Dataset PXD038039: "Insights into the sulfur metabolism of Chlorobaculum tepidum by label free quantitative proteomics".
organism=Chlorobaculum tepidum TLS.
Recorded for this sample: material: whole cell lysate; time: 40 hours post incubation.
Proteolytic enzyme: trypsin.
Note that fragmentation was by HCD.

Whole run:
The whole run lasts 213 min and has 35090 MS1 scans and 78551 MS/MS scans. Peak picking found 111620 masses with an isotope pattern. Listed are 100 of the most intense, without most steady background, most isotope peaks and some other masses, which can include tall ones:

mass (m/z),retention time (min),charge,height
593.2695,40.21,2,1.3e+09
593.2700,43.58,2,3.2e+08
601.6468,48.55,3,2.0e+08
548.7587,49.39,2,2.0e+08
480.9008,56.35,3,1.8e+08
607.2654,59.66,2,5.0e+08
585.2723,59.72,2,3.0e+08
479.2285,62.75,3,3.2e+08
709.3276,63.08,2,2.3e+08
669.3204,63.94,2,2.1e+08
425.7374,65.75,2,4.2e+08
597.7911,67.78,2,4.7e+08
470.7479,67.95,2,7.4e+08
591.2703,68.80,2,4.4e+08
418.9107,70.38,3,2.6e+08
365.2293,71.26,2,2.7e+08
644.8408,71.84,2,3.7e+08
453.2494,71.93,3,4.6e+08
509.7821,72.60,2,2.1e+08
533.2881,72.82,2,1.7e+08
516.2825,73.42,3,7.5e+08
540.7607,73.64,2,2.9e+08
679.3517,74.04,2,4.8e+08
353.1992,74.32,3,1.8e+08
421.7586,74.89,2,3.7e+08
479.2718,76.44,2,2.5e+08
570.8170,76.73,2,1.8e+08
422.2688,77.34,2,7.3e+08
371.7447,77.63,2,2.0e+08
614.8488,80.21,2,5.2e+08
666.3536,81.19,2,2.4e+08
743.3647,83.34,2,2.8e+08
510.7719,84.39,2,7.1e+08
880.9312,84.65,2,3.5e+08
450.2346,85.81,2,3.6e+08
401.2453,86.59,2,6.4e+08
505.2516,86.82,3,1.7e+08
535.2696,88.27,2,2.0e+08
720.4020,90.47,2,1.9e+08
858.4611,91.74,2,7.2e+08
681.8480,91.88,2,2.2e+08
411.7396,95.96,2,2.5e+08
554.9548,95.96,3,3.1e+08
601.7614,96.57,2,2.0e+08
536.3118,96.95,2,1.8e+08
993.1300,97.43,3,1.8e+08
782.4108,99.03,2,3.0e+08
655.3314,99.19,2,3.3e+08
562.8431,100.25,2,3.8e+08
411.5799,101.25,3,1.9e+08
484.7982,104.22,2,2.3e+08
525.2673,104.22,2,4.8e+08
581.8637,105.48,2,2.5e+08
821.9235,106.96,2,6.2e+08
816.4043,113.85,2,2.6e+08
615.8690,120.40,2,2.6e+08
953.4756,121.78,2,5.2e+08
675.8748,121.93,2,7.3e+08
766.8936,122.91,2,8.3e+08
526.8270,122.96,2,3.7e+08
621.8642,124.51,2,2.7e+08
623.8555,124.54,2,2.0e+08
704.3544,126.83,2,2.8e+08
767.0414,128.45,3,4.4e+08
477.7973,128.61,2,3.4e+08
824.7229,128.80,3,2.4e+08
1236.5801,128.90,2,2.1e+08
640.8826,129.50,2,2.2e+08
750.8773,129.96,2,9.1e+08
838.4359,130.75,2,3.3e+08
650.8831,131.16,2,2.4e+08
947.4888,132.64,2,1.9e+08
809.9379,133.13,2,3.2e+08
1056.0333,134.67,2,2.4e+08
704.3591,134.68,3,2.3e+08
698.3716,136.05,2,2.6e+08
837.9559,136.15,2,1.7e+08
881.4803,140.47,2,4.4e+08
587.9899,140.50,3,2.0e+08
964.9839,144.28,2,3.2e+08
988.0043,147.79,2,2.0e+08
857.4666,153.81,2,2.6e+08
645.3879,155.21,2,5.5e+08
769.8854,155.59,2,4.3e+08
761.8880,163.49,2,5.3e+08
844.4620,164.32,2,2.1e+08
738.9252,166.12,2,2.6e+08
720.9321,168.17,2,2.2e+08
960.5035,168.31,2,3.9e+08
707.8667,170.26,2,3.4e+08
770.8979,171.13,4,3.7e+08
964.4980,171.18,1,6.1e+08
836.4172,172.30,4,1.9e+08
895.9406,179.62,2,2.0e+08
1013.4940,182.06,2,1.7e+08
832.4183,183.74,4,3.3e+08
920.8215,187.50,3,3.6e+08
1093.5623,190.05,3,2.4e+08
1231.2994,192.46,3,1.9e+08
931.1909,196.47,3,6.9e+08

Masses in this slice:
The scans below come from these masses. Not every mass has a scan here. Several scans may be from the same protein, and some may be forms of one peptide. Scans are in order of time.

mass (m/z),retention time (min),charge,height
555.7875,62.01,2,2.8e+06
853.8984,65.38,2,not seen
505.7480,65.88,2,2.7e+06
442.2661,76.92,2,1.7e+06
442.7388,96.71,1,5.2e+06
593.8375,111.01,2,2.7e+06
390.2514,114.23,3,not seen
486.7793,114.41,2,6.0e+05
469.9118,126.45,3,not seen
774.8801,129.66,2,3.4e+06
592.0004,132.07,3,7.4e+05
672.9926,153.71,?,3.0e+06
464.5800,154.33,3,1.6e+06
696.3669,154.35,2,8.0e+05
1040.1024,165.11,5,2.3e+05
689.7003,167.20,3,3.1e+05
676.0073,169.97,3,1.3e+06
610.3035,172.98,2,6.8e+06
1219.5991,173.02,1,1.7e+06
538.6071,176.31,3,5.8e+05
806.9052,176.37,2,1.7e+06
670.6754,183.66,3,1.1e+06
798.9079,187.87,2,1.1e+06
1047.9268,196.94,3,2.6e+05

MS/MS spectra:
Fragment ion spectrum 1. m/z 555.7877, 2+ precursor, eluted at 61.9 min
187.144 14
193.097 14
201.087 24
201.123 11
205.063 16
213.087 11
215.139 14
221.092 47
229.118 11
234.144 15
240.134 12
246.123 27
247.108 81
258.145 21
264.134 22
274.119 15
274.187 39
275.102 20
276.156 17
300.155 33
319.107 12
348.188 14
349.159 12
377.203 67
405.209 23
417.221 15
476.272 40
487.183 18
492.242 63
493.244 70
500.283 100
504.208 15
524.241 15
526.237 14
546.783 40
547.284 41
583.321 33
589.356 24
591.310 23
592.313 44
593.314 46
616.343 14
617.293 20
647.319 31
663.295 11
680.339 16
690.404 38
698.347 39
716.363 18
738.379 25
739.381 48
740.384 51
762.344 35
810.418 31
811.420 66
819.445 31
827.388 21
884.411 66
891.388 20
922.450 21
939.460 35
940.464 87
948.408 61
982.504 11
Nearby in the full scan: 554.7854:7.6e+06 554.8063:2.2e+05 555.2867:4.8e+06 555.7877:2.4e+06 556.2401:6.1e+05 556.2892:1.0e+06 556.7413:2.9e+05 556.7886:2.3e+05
Peak annotations: 276.156 -> y2+ +EK, 377.203 -> y3+ +T, 476.272 -> y4+ +V, 589.356 -> y5+ +I, 690.404 -> y6+ +T, 819.445 -> y7+ +E, 982.504 -> y8+ +Y, 258.145 -> y2-H2O+, 274.119 -> b2-H2O+, 275.102 -> b2-NH3+, 504.208 -> b4-H2O+, 617.293 -> b5-H2O+, 716.363 -> b6-H2O+, 264.134 -> a2+, 546.783 -> prec-H2O++, 547.284 -> prec-H2O++ M+1
Call: QYETIVTEK, probability 99%
Protein: Penicillin-binding protein 3 (ftsI, Q8KGC8)
Probable second peptide in the scan: AVEAFVSGNSK/2 at m/z 554.79, with 234.144 -> y2+, 300.155 -> b3+, 348.188 -> y3+, 405.209 -> y4+, 492.242 -> y5+, 591.310 -> y6+, 738.379 -> y7+

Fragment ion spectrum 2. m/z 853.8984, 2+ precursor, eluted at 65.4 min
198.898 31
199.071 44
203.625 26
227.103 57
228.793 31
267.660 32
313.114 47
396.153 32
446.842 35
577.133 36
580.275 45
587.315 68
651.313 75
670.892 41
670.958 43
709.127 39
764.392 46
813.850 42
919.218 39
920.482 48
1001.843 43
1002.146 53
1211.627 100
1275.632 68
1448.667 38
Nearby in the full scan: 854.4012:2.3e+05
Peak annotations: 580.275 -> y6+, 651.313 -> y7+ +A, 764.392 -> y8+ +I, 920.482 -> y10+ +GV, 1275.632 -> y13+ +PEE, 587.315 -> y7-CH4SO+, 1211.627 -> y13-CH4SO+, 199.071 -> b2-H2O+, 313.114 -> b3-H2O+
Call: ESNTPEEGVIATGM(+15.99)GAK, probability 90%
Protein: NADH-quinone oxidoreductase subunit N (ndhB, Q8KEB3)

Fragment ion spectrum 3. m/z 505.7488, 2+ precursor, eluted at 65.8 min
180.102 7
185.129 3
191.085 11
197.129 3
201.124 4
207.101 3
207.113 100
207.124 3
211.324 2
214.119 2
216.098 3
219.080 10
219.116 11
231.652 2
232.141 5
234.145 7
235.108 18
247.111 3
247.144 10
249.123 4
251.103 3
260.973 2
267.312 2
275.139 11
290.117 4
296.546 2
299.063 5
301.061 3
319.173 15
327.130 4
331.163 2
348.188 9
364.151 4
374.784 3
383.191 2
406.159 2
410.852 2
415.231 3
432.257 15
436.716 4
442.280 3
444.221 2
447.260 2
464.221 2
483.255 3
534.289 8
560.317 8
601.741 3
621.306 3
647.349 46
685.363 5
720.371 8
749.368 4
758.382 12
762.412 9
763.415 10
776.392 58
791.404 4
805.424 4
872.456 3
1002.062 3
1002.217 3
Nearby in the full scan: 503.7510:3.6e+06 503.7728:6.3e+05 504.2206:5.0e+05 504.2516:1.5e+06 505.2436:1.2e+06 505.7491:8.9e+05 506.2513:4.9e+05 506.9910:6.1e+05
Peak annotations: 232.141 -> y2+ +GR, 319.173 -> y3+ +S, 432.257 -> y4+ +L, 560.317 -> y5+ +Q, 647.349 -> y6+ +S, 776.392 -> y7+ +E, 235.108 -> b2+ +SF, 364.151 -> b3+ +E, 415.231 -> y4-NH3+, 758.382 -> y7-H2O+, 207.113 -> a2+, 201.124 -> internal LS, 216.098 -> internal SQ
Call: SFESQLSGR, probability 99%
Protein: Penicillin-binding protein 3 (ftsI, Q8KGC8)
Probable second peptide in the scan: M(+15.99)AAWSVNSK/2 at m/z 505.24, with 219.080 -> b2+, 234.145 -> y2+, 290.117 -> b3+, 348.188 -> y3+, 447.260 -> y4+, 534.289 -> y5+, 720.371 -> y6+, 791.404 -> y7+

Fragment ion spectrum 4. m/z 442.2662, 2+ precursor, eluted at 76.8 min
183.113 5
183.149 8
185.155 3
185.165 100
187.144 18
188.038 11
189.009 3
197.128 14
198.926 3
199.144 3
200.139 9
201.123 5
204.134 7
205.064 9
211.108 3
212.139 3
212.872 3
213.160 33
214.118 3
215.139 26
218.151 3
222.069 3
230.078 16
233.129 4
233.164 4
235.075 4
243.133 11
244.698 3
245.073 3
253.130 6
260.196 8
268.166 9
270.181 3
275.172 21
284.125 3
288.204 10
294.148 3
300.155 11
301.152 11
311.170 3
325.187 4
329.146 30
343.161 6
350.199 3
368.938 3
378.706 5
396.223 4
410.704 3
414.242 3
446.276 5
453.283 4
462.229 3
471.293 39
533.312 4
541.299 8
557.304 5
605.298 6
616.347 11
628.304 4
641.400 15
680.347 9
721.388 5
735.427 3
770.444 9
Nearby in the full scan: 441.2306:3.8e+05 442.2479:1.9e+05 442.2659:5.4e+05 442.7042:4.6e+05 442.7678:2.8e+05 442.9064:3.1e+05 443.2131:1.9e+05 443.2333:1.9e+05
Peak annotations: 204.134 -> y2+ +GK, 275.172 -> y3+ +A, 471.293 -> y5+ +PV, 641.400 -> y7+ +GI, 770.444 -> y8+ +E, 243.133 -> b2+ +IE, 300.155 -> b3+ +G, 215.139 -> a2+, 268.166 -> internal GIP, 325.187 -> internal PVAG
Call: IEGIPVAGK, probability 99%
Protein: Penicillin-binding protein 3 (ftsI, Q8KGC8)

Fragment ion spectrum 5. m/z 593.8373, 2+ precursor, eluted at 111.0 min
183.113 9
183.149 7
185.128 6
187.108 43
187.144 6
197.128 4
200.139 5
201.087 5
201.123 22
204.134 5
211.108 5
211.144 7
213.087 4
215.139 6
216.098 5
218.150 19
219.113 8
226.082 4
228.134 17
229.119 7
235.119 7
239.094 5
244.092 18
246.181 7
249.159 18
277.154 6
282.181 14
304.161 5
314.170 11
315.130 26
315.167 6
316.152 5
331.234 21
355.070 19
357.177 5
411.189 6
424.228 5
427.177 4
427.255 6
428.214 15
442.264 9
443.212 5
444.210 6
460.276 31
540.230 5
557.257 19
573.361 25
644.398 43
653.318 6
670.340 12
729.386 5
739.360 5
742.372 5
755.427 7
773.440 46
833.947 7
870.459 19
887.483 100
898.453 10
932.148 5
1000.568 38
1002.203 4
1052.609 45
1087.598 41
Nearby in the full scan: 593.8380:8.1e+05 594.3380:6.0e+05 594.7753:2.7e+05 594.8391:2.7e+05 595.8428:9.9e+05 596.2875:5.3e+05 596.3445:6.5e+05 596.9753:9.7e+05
Peak annotations: 218.150 -> y2+ +AK, 331.234 -> y3+ +I, 460.276 -> y4+ +E, 573.361 -> y5+ +I, 644.398 -> y6+ +A, 773.440 -> y7+ +E, 887.483 -> y8+ +N, 1000.568 -> y9+ +I, 1087.598 -> y10+ +S, 187.108 -> b2+ +VS, 200.139 -> y2-H2O+, 201.123 -> y2-NH3+, 442.264 -> y4-H2O+, 755.427 -> y7-H2O+, 870.459 -> y8-NH3+, 282.181 -> b3-H2O+, 185.128 -> internal AI, 201.087 -> internal EA, 216.098 -> internal NE-CO, 226.082 -> internal NE-H2O, 228.134 -> internal IN, 244.092 -> internal NE, 314.170 -> internal EAI, 315.130 -> internal NEA, 315.167 -> internal SIN, 357.177 -> internal INE, 427.255 -> internal AIEI, 428.214 -> internal INEA, 443.212 -> internal EAIE, 444.210 -> internal SINE
Call: VSINEAIEIAK, probability 99%
Protein: Transcription antitermination protein NusB (nusB, Q8KBS4)

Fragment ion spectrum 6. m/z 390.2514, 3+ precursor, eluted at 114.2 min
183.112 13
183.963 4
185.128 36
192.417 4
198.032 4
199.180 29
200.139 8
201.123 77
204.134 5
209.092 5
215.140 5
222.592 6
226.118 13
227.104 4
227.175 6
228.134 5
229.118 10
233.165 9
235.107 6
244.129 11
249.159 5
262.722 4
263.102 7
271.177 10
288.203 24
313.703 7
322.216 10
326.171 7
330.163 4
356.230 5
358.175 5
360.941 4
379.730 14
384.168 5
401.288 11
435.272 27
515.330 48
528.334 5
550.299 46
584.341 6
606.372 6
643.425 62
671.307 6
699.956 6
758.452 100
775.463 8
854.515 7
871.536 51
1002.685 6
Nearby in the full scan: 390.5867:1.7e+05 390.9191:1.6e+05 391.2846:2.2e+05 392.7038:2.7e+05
Peak annotations: 288.203 -> y2+ +LR, 401.288 -> y3+ +I, 515.330 -> y4+ +N, 643.425 -> y5+ +K, 322.216 -> y5++, 758.452 -> y6+ +D, 379.730 -> y6++, 871.536 -> y7+ +I, 528.334 -> y9++ +AI, 185.128 -> b2+ +IA, 271.177 -> y2-NH3+, 313.703 -> y5-NH3++, 854.515 -> y7-NH3+, 199.180 -> internal II-CO, 200.139 -> internal NI-CO, 201.123 -> internal ID-CO, 227.175 -> internal II, 228.134 -> internal NI, 229.118 -> internal ID, 244.129 -> internal DK, 356.230 -> internal KNI, 358.175 -> internal DKN
Call: IAIIDKNILR, probability 99%
Protein: Transcription antitermination protein NusB (nusB, Q8KBS4)

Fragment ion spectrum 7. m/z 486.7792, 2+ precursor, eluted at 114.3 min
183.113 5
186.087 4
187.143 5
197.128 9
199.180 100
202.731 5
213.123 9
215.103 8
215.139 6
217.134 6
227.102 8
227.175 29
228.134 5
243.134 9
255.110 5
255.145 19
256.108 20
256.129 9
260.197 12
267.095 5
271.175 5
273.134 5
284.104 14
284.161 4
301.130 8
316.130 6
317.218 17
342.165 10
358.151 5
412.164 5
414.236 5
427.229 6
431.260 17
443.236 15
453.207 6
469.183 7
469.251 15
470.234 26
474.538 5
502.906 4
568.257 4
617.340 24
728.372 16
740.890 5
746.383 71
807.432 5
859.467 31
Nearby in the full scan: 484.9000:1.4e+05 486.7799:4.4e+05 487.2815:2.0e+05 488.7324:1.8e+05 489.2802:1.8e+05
Peak annotations: 260.197 -> y2+ +LK, 317.218 -> y3+ +G, 431.260 -> y4+ +N, 617.340 -> y5+ +W, 746.383 -> y6+ +E, 859.467 -> y7+ +L, 227.175 -> b2+ +LL, 414.236 -> y4-NH3+, 728.372 -> y6-H2O+, 199.180 -> a2+, 215.139 -> internal LE-CO, 243.134 -> internal LE, 273.134 -> internal WN-CO, 301.130 -> internal WN, 316.130 -> internal EW, 358.151 -> internal WNG
Call: LLEWNGLK, probability 99%
Protein: Penicillin-binding protein 3 (ftsI, Q8KGC8)

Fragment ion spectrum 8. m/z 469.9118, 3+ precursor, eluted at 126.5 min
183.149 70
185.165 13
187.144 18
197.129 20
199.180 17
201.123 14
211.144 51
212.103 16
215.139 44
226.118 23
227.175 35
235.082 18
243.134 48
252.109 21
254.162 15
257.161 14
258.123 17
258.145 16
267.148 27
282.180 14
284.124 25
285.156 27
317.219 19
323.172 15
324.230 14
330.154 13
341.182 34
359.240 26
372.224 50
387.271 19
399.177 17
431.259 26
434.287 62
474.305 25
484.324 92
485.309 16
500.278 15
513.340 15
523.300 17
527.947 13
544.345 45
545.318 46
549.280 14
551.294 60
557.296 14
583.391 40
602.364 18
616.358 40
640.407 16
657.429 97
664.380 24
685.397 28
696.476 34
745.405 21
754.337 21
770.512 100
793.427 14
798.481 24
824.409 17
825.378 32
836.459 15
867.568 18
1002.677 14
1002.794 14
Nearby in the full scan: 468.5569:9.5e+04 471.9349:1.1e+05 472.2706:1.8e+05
Peak annotations: 387.271 -> y3+ +IVR, 474.305 -> y4+ +S, 602.364 -> y5+ +Q, 500.278 -> y8++ +HLM(+15.99), 557.296 -> y9++ +N, 257.161 -> y2-NH3+, 685.397 -> y6-CH4SO+, 798.481 -> y7-CH4SO+, 267.148 -> a2+
Call: FFNHLM(+15.99)QSIVR, probability 90%
Protein: Transcription antitermination protein NusB (nusB, Q8KBS4)

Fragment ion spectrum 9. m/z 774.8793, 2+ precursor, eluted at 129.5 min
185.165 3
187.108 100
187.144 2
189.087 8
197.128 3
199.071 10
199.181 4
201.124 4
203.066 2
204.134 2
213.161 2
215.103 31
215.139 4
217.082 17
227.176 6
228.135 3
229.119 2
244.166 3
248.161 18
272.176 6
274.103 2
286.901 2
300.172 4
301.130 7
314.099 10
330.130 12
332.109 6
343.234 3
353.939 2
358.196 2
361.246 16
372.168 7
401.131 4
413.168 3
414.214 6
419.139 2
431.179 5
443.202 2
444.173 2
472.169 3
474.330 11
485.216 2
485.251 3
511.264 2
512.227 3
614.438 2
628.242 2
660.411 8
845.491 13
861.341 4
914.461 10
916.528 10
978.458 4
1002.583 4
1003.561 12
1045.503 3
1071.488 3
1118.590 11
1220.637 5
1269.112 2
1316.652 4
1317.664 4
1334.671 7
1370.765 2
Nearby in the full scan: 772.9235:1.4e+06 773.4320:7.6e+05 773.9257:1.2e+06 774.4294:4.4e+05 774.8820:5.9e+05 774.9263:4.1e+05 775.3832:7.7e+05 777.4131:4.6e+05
Peak annotations: 248.161 -> y2+ +TK, 361.246 -> y3+ +L, 474.330 -> y4+ +L, 660.411 -> y5+ +W, 845.491 -> y7+ +AN, 916.528 -> y8+ +A, 1003.561 -> y9+ +S, 1118.590 -> y10+ +D, 1334.671 -> y12+ +DT, 215.103 -> b2+ +DV, 330.130 -> b3+ +D, 431.179 -> b4+ +T, 343.234 -> y3-H2O+, 1316.652 -> y12-H2O+, 413.168 -> b4-H2O+, 187.108 -> a2+, 187.144 -> internal LT-CO, 189.087 -> internal DT-CO, 197.128 -> internal LT-H2O, 199.071 -> internal DT-H2O, 199.181 -> internal LL-CO, 203.066 -> internal DS, 215.139 -> internal LT, 217.082 -> internal DT, 227.176 -> internal LL, 272.176 -> internal WL-CO, 274.103 -> internal DSA, 300.172 -> internal WL, 301.130 -> internal NW, 314.099 -> internal DTD-H2O, 332.109 -> internal DTD, 372.168 -> internal ANW, 414.214 -> internal NWL, 443.202 -> internal AANW, 485.251 -> internal ANWL, 1317.664 -> y12-H2O+ M+1
Call: DVDTDSAANWLLTK, probability 99%
Protein: Transcription antitermination protein NusB (nusB, Q8KBS4)

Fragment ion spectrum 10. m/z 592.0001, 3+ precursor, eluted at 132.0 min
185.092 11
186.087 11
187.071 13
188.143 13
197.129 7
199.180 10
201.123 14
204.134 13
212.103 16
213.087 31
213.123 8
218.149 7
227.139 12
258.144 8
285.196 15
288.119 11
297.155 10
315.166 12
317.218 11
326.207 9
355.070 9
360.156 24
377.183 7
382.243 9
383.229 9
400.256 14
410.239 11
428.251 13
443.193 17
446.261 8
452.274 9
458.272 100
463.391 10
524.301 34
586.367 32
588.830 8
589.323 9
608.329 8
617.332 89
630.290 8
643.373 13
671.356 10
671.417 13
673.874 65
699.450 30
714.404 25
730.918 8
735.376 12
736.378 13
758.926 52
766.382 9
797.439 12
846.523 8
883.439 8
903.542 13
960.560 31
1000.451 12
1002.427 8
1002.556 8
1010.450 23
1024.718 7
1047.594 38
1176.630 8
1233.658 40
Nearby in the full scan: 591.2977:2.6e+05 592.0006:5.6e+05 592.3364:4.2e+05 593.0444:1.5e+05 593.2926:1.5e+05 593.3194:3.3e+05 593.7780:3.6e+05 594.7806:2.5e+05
Peak annotations: 458.272 -> y4+, 586.367 -> y5+ +K, 699.450 -> y6+ +L, 846.523 -> y7+ +F, 903.542 -> y8+ +G, 452.274 -> y8++, 960.560 -> y9+ +G, 1047.594 -> y10+ +S, 524.301 -> y10++, 1176.630 -> y11+ +E, 1233.658 -> y12+ +G, 617.332 -> y12++, 673.874 -> y13++ +I, 758.926 -> y15++ +GL, 258.144 -> b3+ +TGV, 315.166 -> b4+ +G, 428.251 -> b5+ +L, 608.329 -> y12-H2O++, 297.155 -> b4-H2O+, 410.239 -> b5-H2O+, 400.256 -> a5+, 187.071 -> internal GE, 197.129 -> internal PV
Call: TGVGLIGESGGFLKPVSR, probability 99%
Protein: Penicillin-binding protein 3 (ftsI, Q8KGC8)

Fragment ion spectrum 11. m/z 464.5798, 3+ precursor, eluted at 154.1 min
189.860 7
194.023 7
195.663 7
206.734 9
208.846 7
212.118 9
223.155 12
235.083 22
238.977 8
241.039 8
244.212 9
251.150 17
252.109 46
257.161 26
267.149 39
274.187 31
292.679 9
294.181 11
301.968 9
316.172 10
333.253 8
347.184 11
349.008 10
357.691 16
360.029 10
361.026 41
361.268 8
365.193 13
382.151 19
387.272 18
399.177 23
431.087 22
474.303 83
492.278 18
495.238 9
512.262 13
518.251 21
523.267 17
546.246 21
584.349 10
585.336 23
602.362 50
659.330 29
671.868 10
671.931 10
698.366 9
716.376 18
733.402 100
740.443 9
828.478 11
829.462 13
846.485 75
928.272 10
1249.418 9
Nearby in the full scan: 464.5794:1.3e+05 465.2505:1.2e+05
Compared with scan 8, this peptide measures about 16.00 Da lighter. Recurring here: that scan's y3+, y4+ and y5+. Shifted by that mass, divided by the ion's charge: that scan's y8++ to 492.278.
Peak annotations: 274.187 -> y2+ +VR, 387.272 -> y3+ +I, 474.303 -> y4+ +S, 602.362 -> y5+ +Q, 733.402 -> y6+ +M, 846.485 -> y7+ +L, 492.278 -> y8++ +H, 546.246 -> b4+, 659.330 -> b5+ +L, 257.161 -> y2-NH3+, 584.349 -> y5-H2O+, 585.336 -> y5-NH3+, 292.679 -> y5-H2O++, 716.376 -> y6-NH3+, 828.478 -> y7-H2O+, 829.462 -> y7-NH3+, 267.149 -> a2+, 518.251 -> a4+, 223.155 -> internal HL-CO, 251.150 -> internal HL, 252.109 -> internal NH, 365.193 -> internal NHL, 399.177 -> internal FNH, 512.262 -> internal FNHL
Call: FFNHLMQSIVR, probability 99%
Protein: Transcription antitermination protein NusB (nusB, Q8KBS4)

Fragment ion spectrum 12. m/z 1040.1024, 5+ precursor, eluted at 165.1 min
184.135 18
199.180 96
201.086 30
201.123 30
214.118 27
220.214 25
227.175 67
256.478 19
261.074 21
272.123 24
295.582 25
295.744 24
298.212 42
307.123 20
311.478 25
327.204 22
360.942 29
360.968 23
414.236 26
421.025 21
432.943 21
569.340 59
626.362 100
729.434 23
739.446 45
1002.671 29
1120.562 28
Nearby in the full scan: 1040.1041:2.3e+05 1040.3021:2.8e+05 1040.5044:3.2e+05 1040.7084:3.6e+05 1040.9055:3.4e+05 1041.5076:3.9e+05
Peak annotations: none
Call: unassigned

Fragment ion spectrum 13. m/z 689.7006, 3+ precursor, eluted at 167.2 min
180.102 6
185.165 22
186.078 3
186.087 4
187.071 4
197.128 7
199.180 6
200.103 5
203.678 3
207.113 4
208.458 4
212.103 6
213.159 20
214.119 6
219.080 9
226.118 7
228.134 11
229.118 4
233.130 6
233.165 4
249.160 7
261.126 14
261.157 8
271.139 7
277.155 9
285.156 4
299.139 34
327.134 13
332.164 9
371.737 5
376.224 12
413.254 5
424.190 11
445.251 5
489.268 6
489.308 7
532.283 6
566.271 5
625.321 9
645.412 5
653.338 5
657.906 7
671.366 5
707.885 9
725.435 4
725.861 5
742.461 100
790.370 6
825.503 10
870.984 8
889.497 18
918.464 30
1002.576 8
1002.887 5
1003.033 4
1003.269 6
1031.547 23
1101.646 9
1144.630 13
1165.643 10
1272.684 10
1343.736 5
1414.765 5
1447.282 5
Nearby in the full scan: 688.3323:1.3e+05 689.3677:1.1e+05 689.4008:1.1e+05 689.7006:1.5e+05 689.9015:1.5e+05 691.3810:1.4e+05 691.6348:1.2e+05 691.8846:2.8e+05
Peak annotations: 261.157 -> y2+ +NK, 532.283 -> y4+ +RD, 918.464 -> y8+, 1031.547 -> y9+ +I, 1144.630 -> y10+ +L, 1272.684 -> y11+ +Q, 1343.736 -> y12+ +A, 1414.765 -> y13+ +A, 707.885 -> y13++, 870.984 -> y16++ +LNV, 327.134 -> b2+ +YY, 653.338 -> b5+ +LNV, 299.139 -> a2+, 271.139 -> internal AAQ, 285.156 -> internal NVA
Call: YYLNVAAQLIGLTDRDNK, probability 99%
Protein: Penicillin-binding protein 3 (ftsI, Q8KGC8)
Probable second peptide in the scan: LVYLM(+15.99)PPFIIR/2 at m/z 689.40, with 213.159 -> b2+, 376.224 -> b3+, 489.308 -> b4+, 645.412 -> y5+, 742.461 -> y6+, 889.497 -> y7+, 1002.576 -> y8+, 1165.643 -> y9+

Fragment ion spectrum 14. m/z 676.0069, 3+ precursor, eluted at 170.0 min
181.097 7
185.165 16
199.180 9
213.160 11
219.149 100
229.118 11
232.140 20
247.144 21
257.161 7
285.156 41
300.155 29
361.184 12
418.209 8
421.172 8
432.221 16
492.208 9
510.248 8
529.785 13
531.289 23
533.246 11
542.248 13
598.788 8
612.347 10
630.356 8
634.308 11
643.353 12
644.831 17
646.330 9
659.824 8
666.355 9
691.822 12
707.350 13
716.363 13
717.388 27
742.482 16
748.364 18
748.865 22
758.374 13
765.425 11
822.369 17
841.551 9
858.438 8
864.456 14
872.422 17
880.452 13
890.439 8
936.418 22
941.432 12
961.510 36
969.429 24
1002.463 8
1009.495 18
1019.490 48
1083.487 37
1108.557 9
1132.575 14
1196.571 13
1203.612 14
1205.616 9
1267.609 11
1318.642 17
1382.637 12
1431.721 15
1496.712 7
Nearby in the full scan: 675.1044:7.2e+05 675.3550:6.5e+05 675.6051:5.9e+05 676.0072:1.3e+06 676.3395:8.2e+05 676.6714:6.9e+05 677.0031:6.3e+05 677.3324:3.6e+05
Peak annotations: 232.140 -> y2+ +GR, 181.097 -> y3++ +E, 432.221 -> y4+ +A, 707.350 -> y6+ +M(+15.99)K, 822.369 -> y7+ +D, 936.418 -> y8+ +N, 1083.487 -> y9+ +F, 542.248 -> y9++, 1196.571 -> y10+ +I, 598.788 -> y10++, 1267.609 -> y11+ +A, 634.308 -> y11++, 1382.637 -> y12+ +D, 691.822 -> y12++, 748.364 -> y13++ +L, 890.439 -> y16++ +NGI, 247.144 -> b2+ +FV, 361.184 -> b3+ +N, 418.209 -> b4+ +G, 531.289 -> b5+ +I, 643.353 -> y6-CH4SO+, 758.374 -> y7-CH4SO+, 872.422 -> y8-CH4SO+, 1019.490 -> y9-CH4SO+, 510.248 -> y9-CH4SO++, 533.246 -> y9-H2O++, 1132.575 -> y10-CH4SO+, 1203.612 -> y11-CH4SO+, 1318.642 -> y12-CH4SO+, 659.824 -> y12-CH4SO++, 1431.721 -> y13-CH4SO+, 716.363 -> y13-CH4SO++, 858.438 -> y16-CH4SO++, 219.149 -> a2+, 285.156 -> internal NGI, 300.155 -> internal LDA, 748.865 -> y13++ M+1
Call: FVNGILDAIFNDM(+15.99)KAEGR, probability 99%
Protein: Transcription antitermination protein NusB (nusB, Q8KBS4)
Probable second peptide in the scan: FM(+15.99)LHYNFPPFSVGEIGR/3 at m/z 676.33, with 630.356 -> y6+, 717.388 -> y7+, 864.456 -> y8+, 961.510 -> y9+, 969.429 -> b7+

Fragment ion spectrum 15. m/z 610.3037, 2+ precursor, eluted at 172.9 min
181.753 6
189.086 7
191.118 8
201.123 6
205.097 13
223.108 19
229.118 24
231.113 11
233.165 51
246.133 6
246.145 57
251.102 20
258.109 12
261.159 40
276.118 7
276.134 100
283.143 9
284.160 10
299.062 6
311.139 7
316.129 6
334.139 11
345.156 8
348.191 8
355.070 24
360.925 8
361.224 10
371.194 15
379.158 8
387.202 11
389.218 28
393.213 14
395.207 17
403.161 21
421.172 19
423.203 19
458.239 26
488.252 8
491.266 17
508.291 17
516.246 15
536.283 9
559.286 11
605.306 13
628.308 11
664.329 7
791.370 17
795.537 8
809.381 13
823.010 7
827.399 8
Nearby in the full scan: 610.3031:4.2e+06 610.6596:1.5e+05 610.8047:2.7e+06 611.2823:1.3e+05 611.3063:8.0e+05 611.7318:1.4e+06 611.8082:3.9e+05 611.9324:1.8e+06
Peak annotations: 246.145 -> y2+ +LN, 393.213 -> y3+ +F, 251.102 -> b2+ +YS, 827.399 -> b8+, 229.118 -> y2-NH3+, 334.139 -> b3-H2O+, 421.172 -> b4-H2O+, 809.381 -> b8-H2O+, 223.108 -> a2+, 258.109 -> internal STS-H2O, 276.118 -> internal STS, 276.134 -> internal FGA, 348.191 -> internal SIF, 389.218 -> internal IFGA, 423.203 -> internal FGAF
Call: YSTSIFGAFLN, probability 90%
Protein: NADH-quinone oxidoreductase subunit N (ndhB, Q8KEB3)

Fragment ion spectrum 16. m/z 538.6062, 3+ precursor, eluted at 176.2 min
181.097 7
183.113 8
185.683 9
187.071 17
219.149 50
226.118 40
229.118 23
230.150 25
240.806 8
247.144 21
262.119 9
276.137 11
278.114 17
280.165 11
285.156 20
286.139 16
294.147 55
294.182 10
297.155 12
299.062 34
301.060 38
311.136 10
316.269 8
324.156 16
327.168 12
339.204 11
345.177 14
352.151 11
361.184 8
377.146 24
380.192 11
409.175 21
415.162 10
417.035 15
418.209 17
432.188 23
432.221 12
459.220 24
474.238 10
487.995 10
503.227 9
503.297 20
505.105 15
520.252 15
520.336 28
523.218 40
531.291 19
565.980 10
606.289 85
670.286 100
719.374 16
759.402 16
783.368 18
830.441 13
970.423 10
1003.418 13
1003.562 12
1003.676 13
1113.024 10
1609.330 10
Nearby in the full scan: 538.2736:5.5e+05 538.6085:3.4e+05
Peak annotations: 294.147 -> y2+ +M(+15.99)K, 409.175 -> y3+ +D, 523.218 -> y4+ +N, 670.286 -> y5+ +F, 783.368 -> y6+ +I, 247.144 -> b2+ +FV, 361.184 -> b3+ +N, 418.209 -> b4+ +G, 531.291 -> b5+ +I, 759.402 -> b7+ +LD, 830.441 -> b8+ +A, 230.150 -> y2-CH4SO+, 276.137 -> y2-H2O+, 345.177 -> y3-CH4SO+, 459.220 -> y4-CH4SO+, 606.289 -> y5-CH4SO+, 719.374 -> y6-CH4SO+, 219.149 -> a2+, 503.297 -> a5+, 285.156 -> internal NGI, 377.146 -> internal FND
Call: FVNGILDAIFNDM(+15.99)K selected as M+1, probability 99%
Protein: Transcription antitermination protein NusB (nusB, Q8KBS4)

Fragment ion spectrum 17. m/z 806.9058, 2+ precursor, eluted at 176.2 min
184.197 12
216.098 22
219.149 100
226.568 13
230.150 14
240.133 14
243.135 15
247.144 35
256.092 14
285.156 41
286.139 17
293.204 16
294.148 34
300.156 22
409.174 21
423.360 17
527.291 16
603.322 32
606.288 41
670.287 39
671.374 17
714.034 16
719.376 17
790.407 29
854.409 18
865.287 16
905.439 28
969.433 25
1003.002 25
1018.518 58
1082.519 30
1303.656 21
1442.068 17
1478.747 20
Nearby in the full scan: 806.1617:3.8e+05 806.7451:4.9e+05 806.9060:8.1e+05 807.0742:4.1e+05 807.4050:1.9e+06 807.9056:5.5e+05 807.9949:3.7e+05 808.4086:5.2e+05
Relative to scan 14, the neutral mass is about 413.20 Da lighter. Shared peaks include scan 14's b2+. Shifted by that mass: scan 14's y6+ to 294.148 (y2+ here), y7+ to 409.174 (y3+ here), y9+ to 670.287 (y5+ here), y11+ to 854.409 (y7+ here), y12+ to 969.433 (y8+ here).
Peak annotations: 294.148 -> y2+ +M(+15.99)K, 409.174 -> y3+ +D, 670.287 -> y5+ +FN, 854.409 -> y7+ +AI, 969.433 -> y8+ +D, 1082.519 -> y9+ +L, 247.144 -> b2+ +FV, 230.150 -> y2-CH4SO+, 606.288 -> y5-CH4SO+, 719.376 -> y6-CH4SO+, 790.407 -> y7-CH4SO+, 905.439 -> y8-CH4SO+, 1018.518 -> y9-CH4SO+, 219.149 -> a2+, 285.156 -> internal NGI, 300.156 -> internal LDA
Call: FVNGILDAIFNDM(+15.99)K, probability 99%
Protein: Transcription antitermination protein NusB (nusB, Q8KBS4)

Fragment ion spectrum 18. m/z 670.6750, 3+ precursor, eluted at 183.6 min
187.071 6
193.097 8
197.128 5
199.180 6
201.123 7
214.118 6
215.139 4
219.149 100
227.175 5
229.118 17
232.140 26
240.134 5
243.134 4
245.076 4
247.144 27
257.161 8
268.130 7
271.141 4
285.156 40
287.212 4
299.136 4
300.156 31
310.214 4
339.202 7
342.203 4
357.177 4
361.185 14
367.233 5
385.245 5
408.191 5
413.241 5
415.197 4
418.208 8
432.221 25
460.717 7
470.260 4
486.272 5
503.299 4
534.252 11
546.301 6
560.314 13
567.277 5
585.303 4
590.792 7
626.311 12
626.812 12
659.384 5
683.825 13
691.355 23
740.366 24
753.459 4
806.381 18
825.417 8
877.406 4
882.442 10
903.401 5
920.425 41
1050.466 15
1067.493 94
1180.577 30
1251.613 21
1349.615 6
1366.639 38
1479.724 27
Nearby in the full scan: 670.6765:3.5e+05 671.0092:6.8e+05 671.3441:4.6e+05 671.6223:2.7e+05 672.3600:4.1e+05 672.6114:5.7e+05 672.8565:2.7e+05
Relative to scan 14, this peptide measures about 16.00 Da lighter. Recurring here: that scan's b2+, b3+, b4+, y2+ and y4+. Shifted by that mass, divided by the ion's charge: scan 14's y6+ to 691.355, y7+ to 806.381, y8+ to 920.425, y9+ to 1067.493, y9++ to 534.252.
Peak annotations: 232.140 -> y2+ +GR, 432.221 -> y4+ +AE, 560.314 -> y5+ +K, 691.355 -> y6+ +M, 806.381 -> y7+ +D, 920.425 -> y8+ +N, 460.717 -> y8++, 1067.493 -> y9+ +F, 534.252 -> y9++, 1180.577 -> y10+ +I, 590.792 -> y10++, 1251.613 -> y11+ +A, 626.311 -> y11++, 1366.639 -> y12+ +D, 683.825 -> y12++, 1479.724 -> y13+ +L, 740.366 -> y13++, 882.442 -> y16++ +NGI, 247.144 -> b2+ +FV, 361.185 -> b3+ +N, 418.208 -> b4+ +G, 825.417 -> b15++, 415.197 -> y4-NH3+, 903.401 -> y8-NH3+, 1050.466 -> y9-NH3+, 1349.615 -> y12-NH3+, 219.149 -> a2+, 187.071 -> internal DA, 199.180 -> internal IL-CO, 201.123 -> internal LD-CO, 214.118 -> internal VN, 227.175 -> internal IL, 229.118 -> internal LD, 271.141 -> internal VNG, 285.156 -> internal NGI, 300.156 -> internal LDA, 342.203 -> internal ILD, 413.241 -> internal ILDA, 626.812 -> y11++ M+1
Call: FVNGILDAIFNDMKAEGR, probability 99%
Protein: Transcription antitermination protein NusB (nusB, Q8KBS4)

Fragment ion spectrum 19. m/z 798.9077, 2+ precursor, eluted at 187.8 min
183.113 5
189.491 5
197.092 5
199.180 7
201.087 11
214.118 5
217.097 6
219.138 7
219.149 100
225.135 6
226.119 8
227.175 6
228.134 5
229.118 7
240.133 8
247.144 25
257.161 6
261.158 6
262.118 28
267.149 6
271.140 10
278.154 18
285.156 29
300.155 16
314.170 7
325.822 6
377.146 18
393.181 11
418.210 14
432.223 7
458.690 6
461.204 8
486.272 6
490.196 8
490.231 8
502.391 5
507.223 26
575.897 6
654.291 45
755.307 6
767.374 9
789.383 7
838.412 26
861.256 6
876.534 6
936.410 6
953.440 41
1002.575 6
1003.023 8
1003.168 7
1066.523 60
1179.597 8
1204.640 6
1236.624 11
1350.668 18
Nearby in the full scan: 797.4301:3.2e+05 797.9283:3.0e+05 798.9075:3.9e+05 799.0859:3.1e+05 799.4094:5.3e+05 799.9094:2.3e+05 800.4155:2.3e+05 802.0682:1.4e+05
Relative to scan 17, this peptide measures about 16.00 Da lighter. Shared peaks include that scan's b2+. Moved by the same mass: scan 17's y2+ to 278.154, y3+ to 393.181, y5+ to 654.291, y7+ to 838.412, y8+ to 953.440.
Peak annotations: 278.154 -> y2+ +MK, 393.181 -> y3+ +D, 507.223 -> y4+ +N, 654.291 -> y5+ +F, 767.374 -> y6+ +I, 838.412 -> y7+ +A, 953.440 -> y8+ +D, 1066.523 -> y9+ +L, 1179.597 -> y10+ +I, 1236.624 -> y11+ +G, 1350.668 -> y12+ +N, 247.144 -> b2+ +FV, 418.210 -> b4+ +NG, 1204.640 -> b11+, 490.196 -> y4-NH3+, 936.410 -> y8-NH3+, 219.149 -> a2+, 199.180 -> internal IL-CO, 214.118 -> internal VN, 227.175 -> internal IL, 229.118 -> internal LD, 261.158 -> internal IF, 262.118 -> internal FN, 271.140 -> internal VNG, 285.156 -> internal NGI, 300.155 -> internal LDA, 377.146 -> internal FND, 490.231 -> internal IFND
Call: FVNGILDAIFNDMK, probability 99%
Protein: Transcription antitermination protein NusB (nusB, Q8KBS4)

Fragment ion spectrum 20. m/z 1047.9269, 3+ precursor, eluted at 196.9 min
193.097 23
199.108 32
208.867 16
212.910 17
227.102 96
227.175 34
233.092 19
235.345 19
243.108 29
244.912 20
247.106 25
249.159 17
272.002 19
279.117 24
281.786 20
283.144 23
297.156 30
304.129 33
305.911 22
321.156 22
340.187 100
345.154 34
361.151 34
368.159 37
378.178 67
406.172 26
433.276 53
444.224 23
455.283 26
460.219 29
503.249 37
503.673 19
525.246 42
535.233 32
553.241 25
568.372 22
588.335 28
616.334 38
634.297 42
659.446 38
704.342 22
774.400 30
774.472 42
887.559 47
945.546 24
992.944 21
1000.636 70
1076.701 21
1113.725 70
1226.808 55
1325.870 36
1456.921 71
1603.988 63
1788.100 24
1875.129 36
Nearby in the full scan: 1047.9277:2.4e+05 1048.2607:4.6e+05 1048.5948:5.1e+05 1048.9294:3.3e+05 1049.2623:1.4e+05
Peak annotations: 433.276 -> y4+, 659.446 -> y6+ +LI, 774.472 -> y7+ +D, 887.559 -> y8+ +L, 1000.636 -> y9+ +L, 1113.725 -> y10+ +I, 1226.808 -> y11+ +L, 1325.870 -> y12+ +V, 1456.921 -> y13+ +M, 1603.988 -> y14+ +F, 1788.100 -> y16+ +AL, 1875.129 -> y17+ +S, 243.108 -> b4+, 406.172 -> b5+ +Y, 553.241 -> b6+ +F, 535.233 -> b6-H2O+, 634.297 -> b7-H2O+, 378.178 -> a5+, 525.246 -> a6+, 340.187 -> internal PEI, 368.159 -> internal GYF, 455.283 -> internal ILLD, 503.249 -> internal PEIY, 616.334 -> internal PEIYL
Call: GGAGYFVPEIYLSALFMVLILLDLITGKK, probability 99%
Protein: NADH-quinone oxidoreductase subunit N (ndhB, Q8KEB3)

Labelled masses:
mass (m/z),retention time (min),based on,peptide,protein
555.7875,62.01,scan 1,QYETIVTEK,ftsI
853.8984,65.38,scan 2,ESNTPEEGVIATGM(+15.99)GAK,ndhB
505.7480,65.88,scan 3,SFESQLSGR,ftsI
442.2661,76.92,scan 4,IEGIPVAGK,ftsI
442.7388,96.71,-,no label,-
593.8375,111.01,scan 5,VSINEAIEIAK,nusB
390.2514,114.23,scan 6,IAIIDKNILR,nusB
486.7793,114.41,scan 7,LLEWNGLK,ftsI
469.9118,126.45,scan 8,FFNHLM(+15.99)QSIVR,nusB
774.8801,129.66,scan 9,DVDTDSAANWLLTK,nusB
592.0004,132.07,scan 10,TGVGLIGESGGFLKPVSR,ftsI
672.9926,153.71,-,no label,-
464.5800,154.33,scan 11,FFNHLMQSIVR,nusB
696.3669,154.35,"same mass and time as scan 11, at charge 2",FFNHLMQSIVR,nusB
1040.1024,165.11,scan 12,no label,-
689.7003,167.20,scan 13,YYLNVAAQLIGLTDRDNK,ftsI
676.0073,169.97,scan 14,FVNGILDAIFNDM(+15.99)KAEGR,nusB
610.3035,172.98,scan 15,YSTSIFGAFLN,ndhB
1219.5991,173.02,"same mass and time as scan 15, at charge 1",YSTSIFGAFLN,ndhB
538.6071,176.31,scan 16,FVNGILDAIFNDM(+15.99)K selected as M+1,nusB
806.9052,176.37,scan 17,FVNGILDAIFNDM(+15.99)K,nusB
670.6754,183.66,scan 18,FVNGILDAIFNDMKAEGR,nusB
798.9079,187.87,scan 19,FVNGILDAIFNDMK,nusB
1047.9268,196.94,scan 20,GGAGYFVPEIYLSALFMVLILLDLITGKK,ndhB

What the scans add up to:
- Scans 1, 3, 4, 7, 10 and 13: 6 peptides of Penicillin-binding protein 3 (ftsI, Q8KGC8). These scans cover residues 59-67, 160-177, 185-193, 383-400, 491-499 and 605-612 of its 651 residues.
- Scans 2, 15 and 20: 3 peptides of NADH-quinone oxidoreductase subunit N (ndhB, Q8KEB3). These scans cover residues 19-47, 459-475 and 501-511 of its 511 residues.
- Scans 5, 6, 8, 9, 11, 14, 16, 17, 18 and 19: 6 peptides of Transcription antitermination protein NusB (nusB, Q8KBS4). These scans cover residues 23-36, 47-57, 78-87, 103-113 and 124-141 of its 164 residues.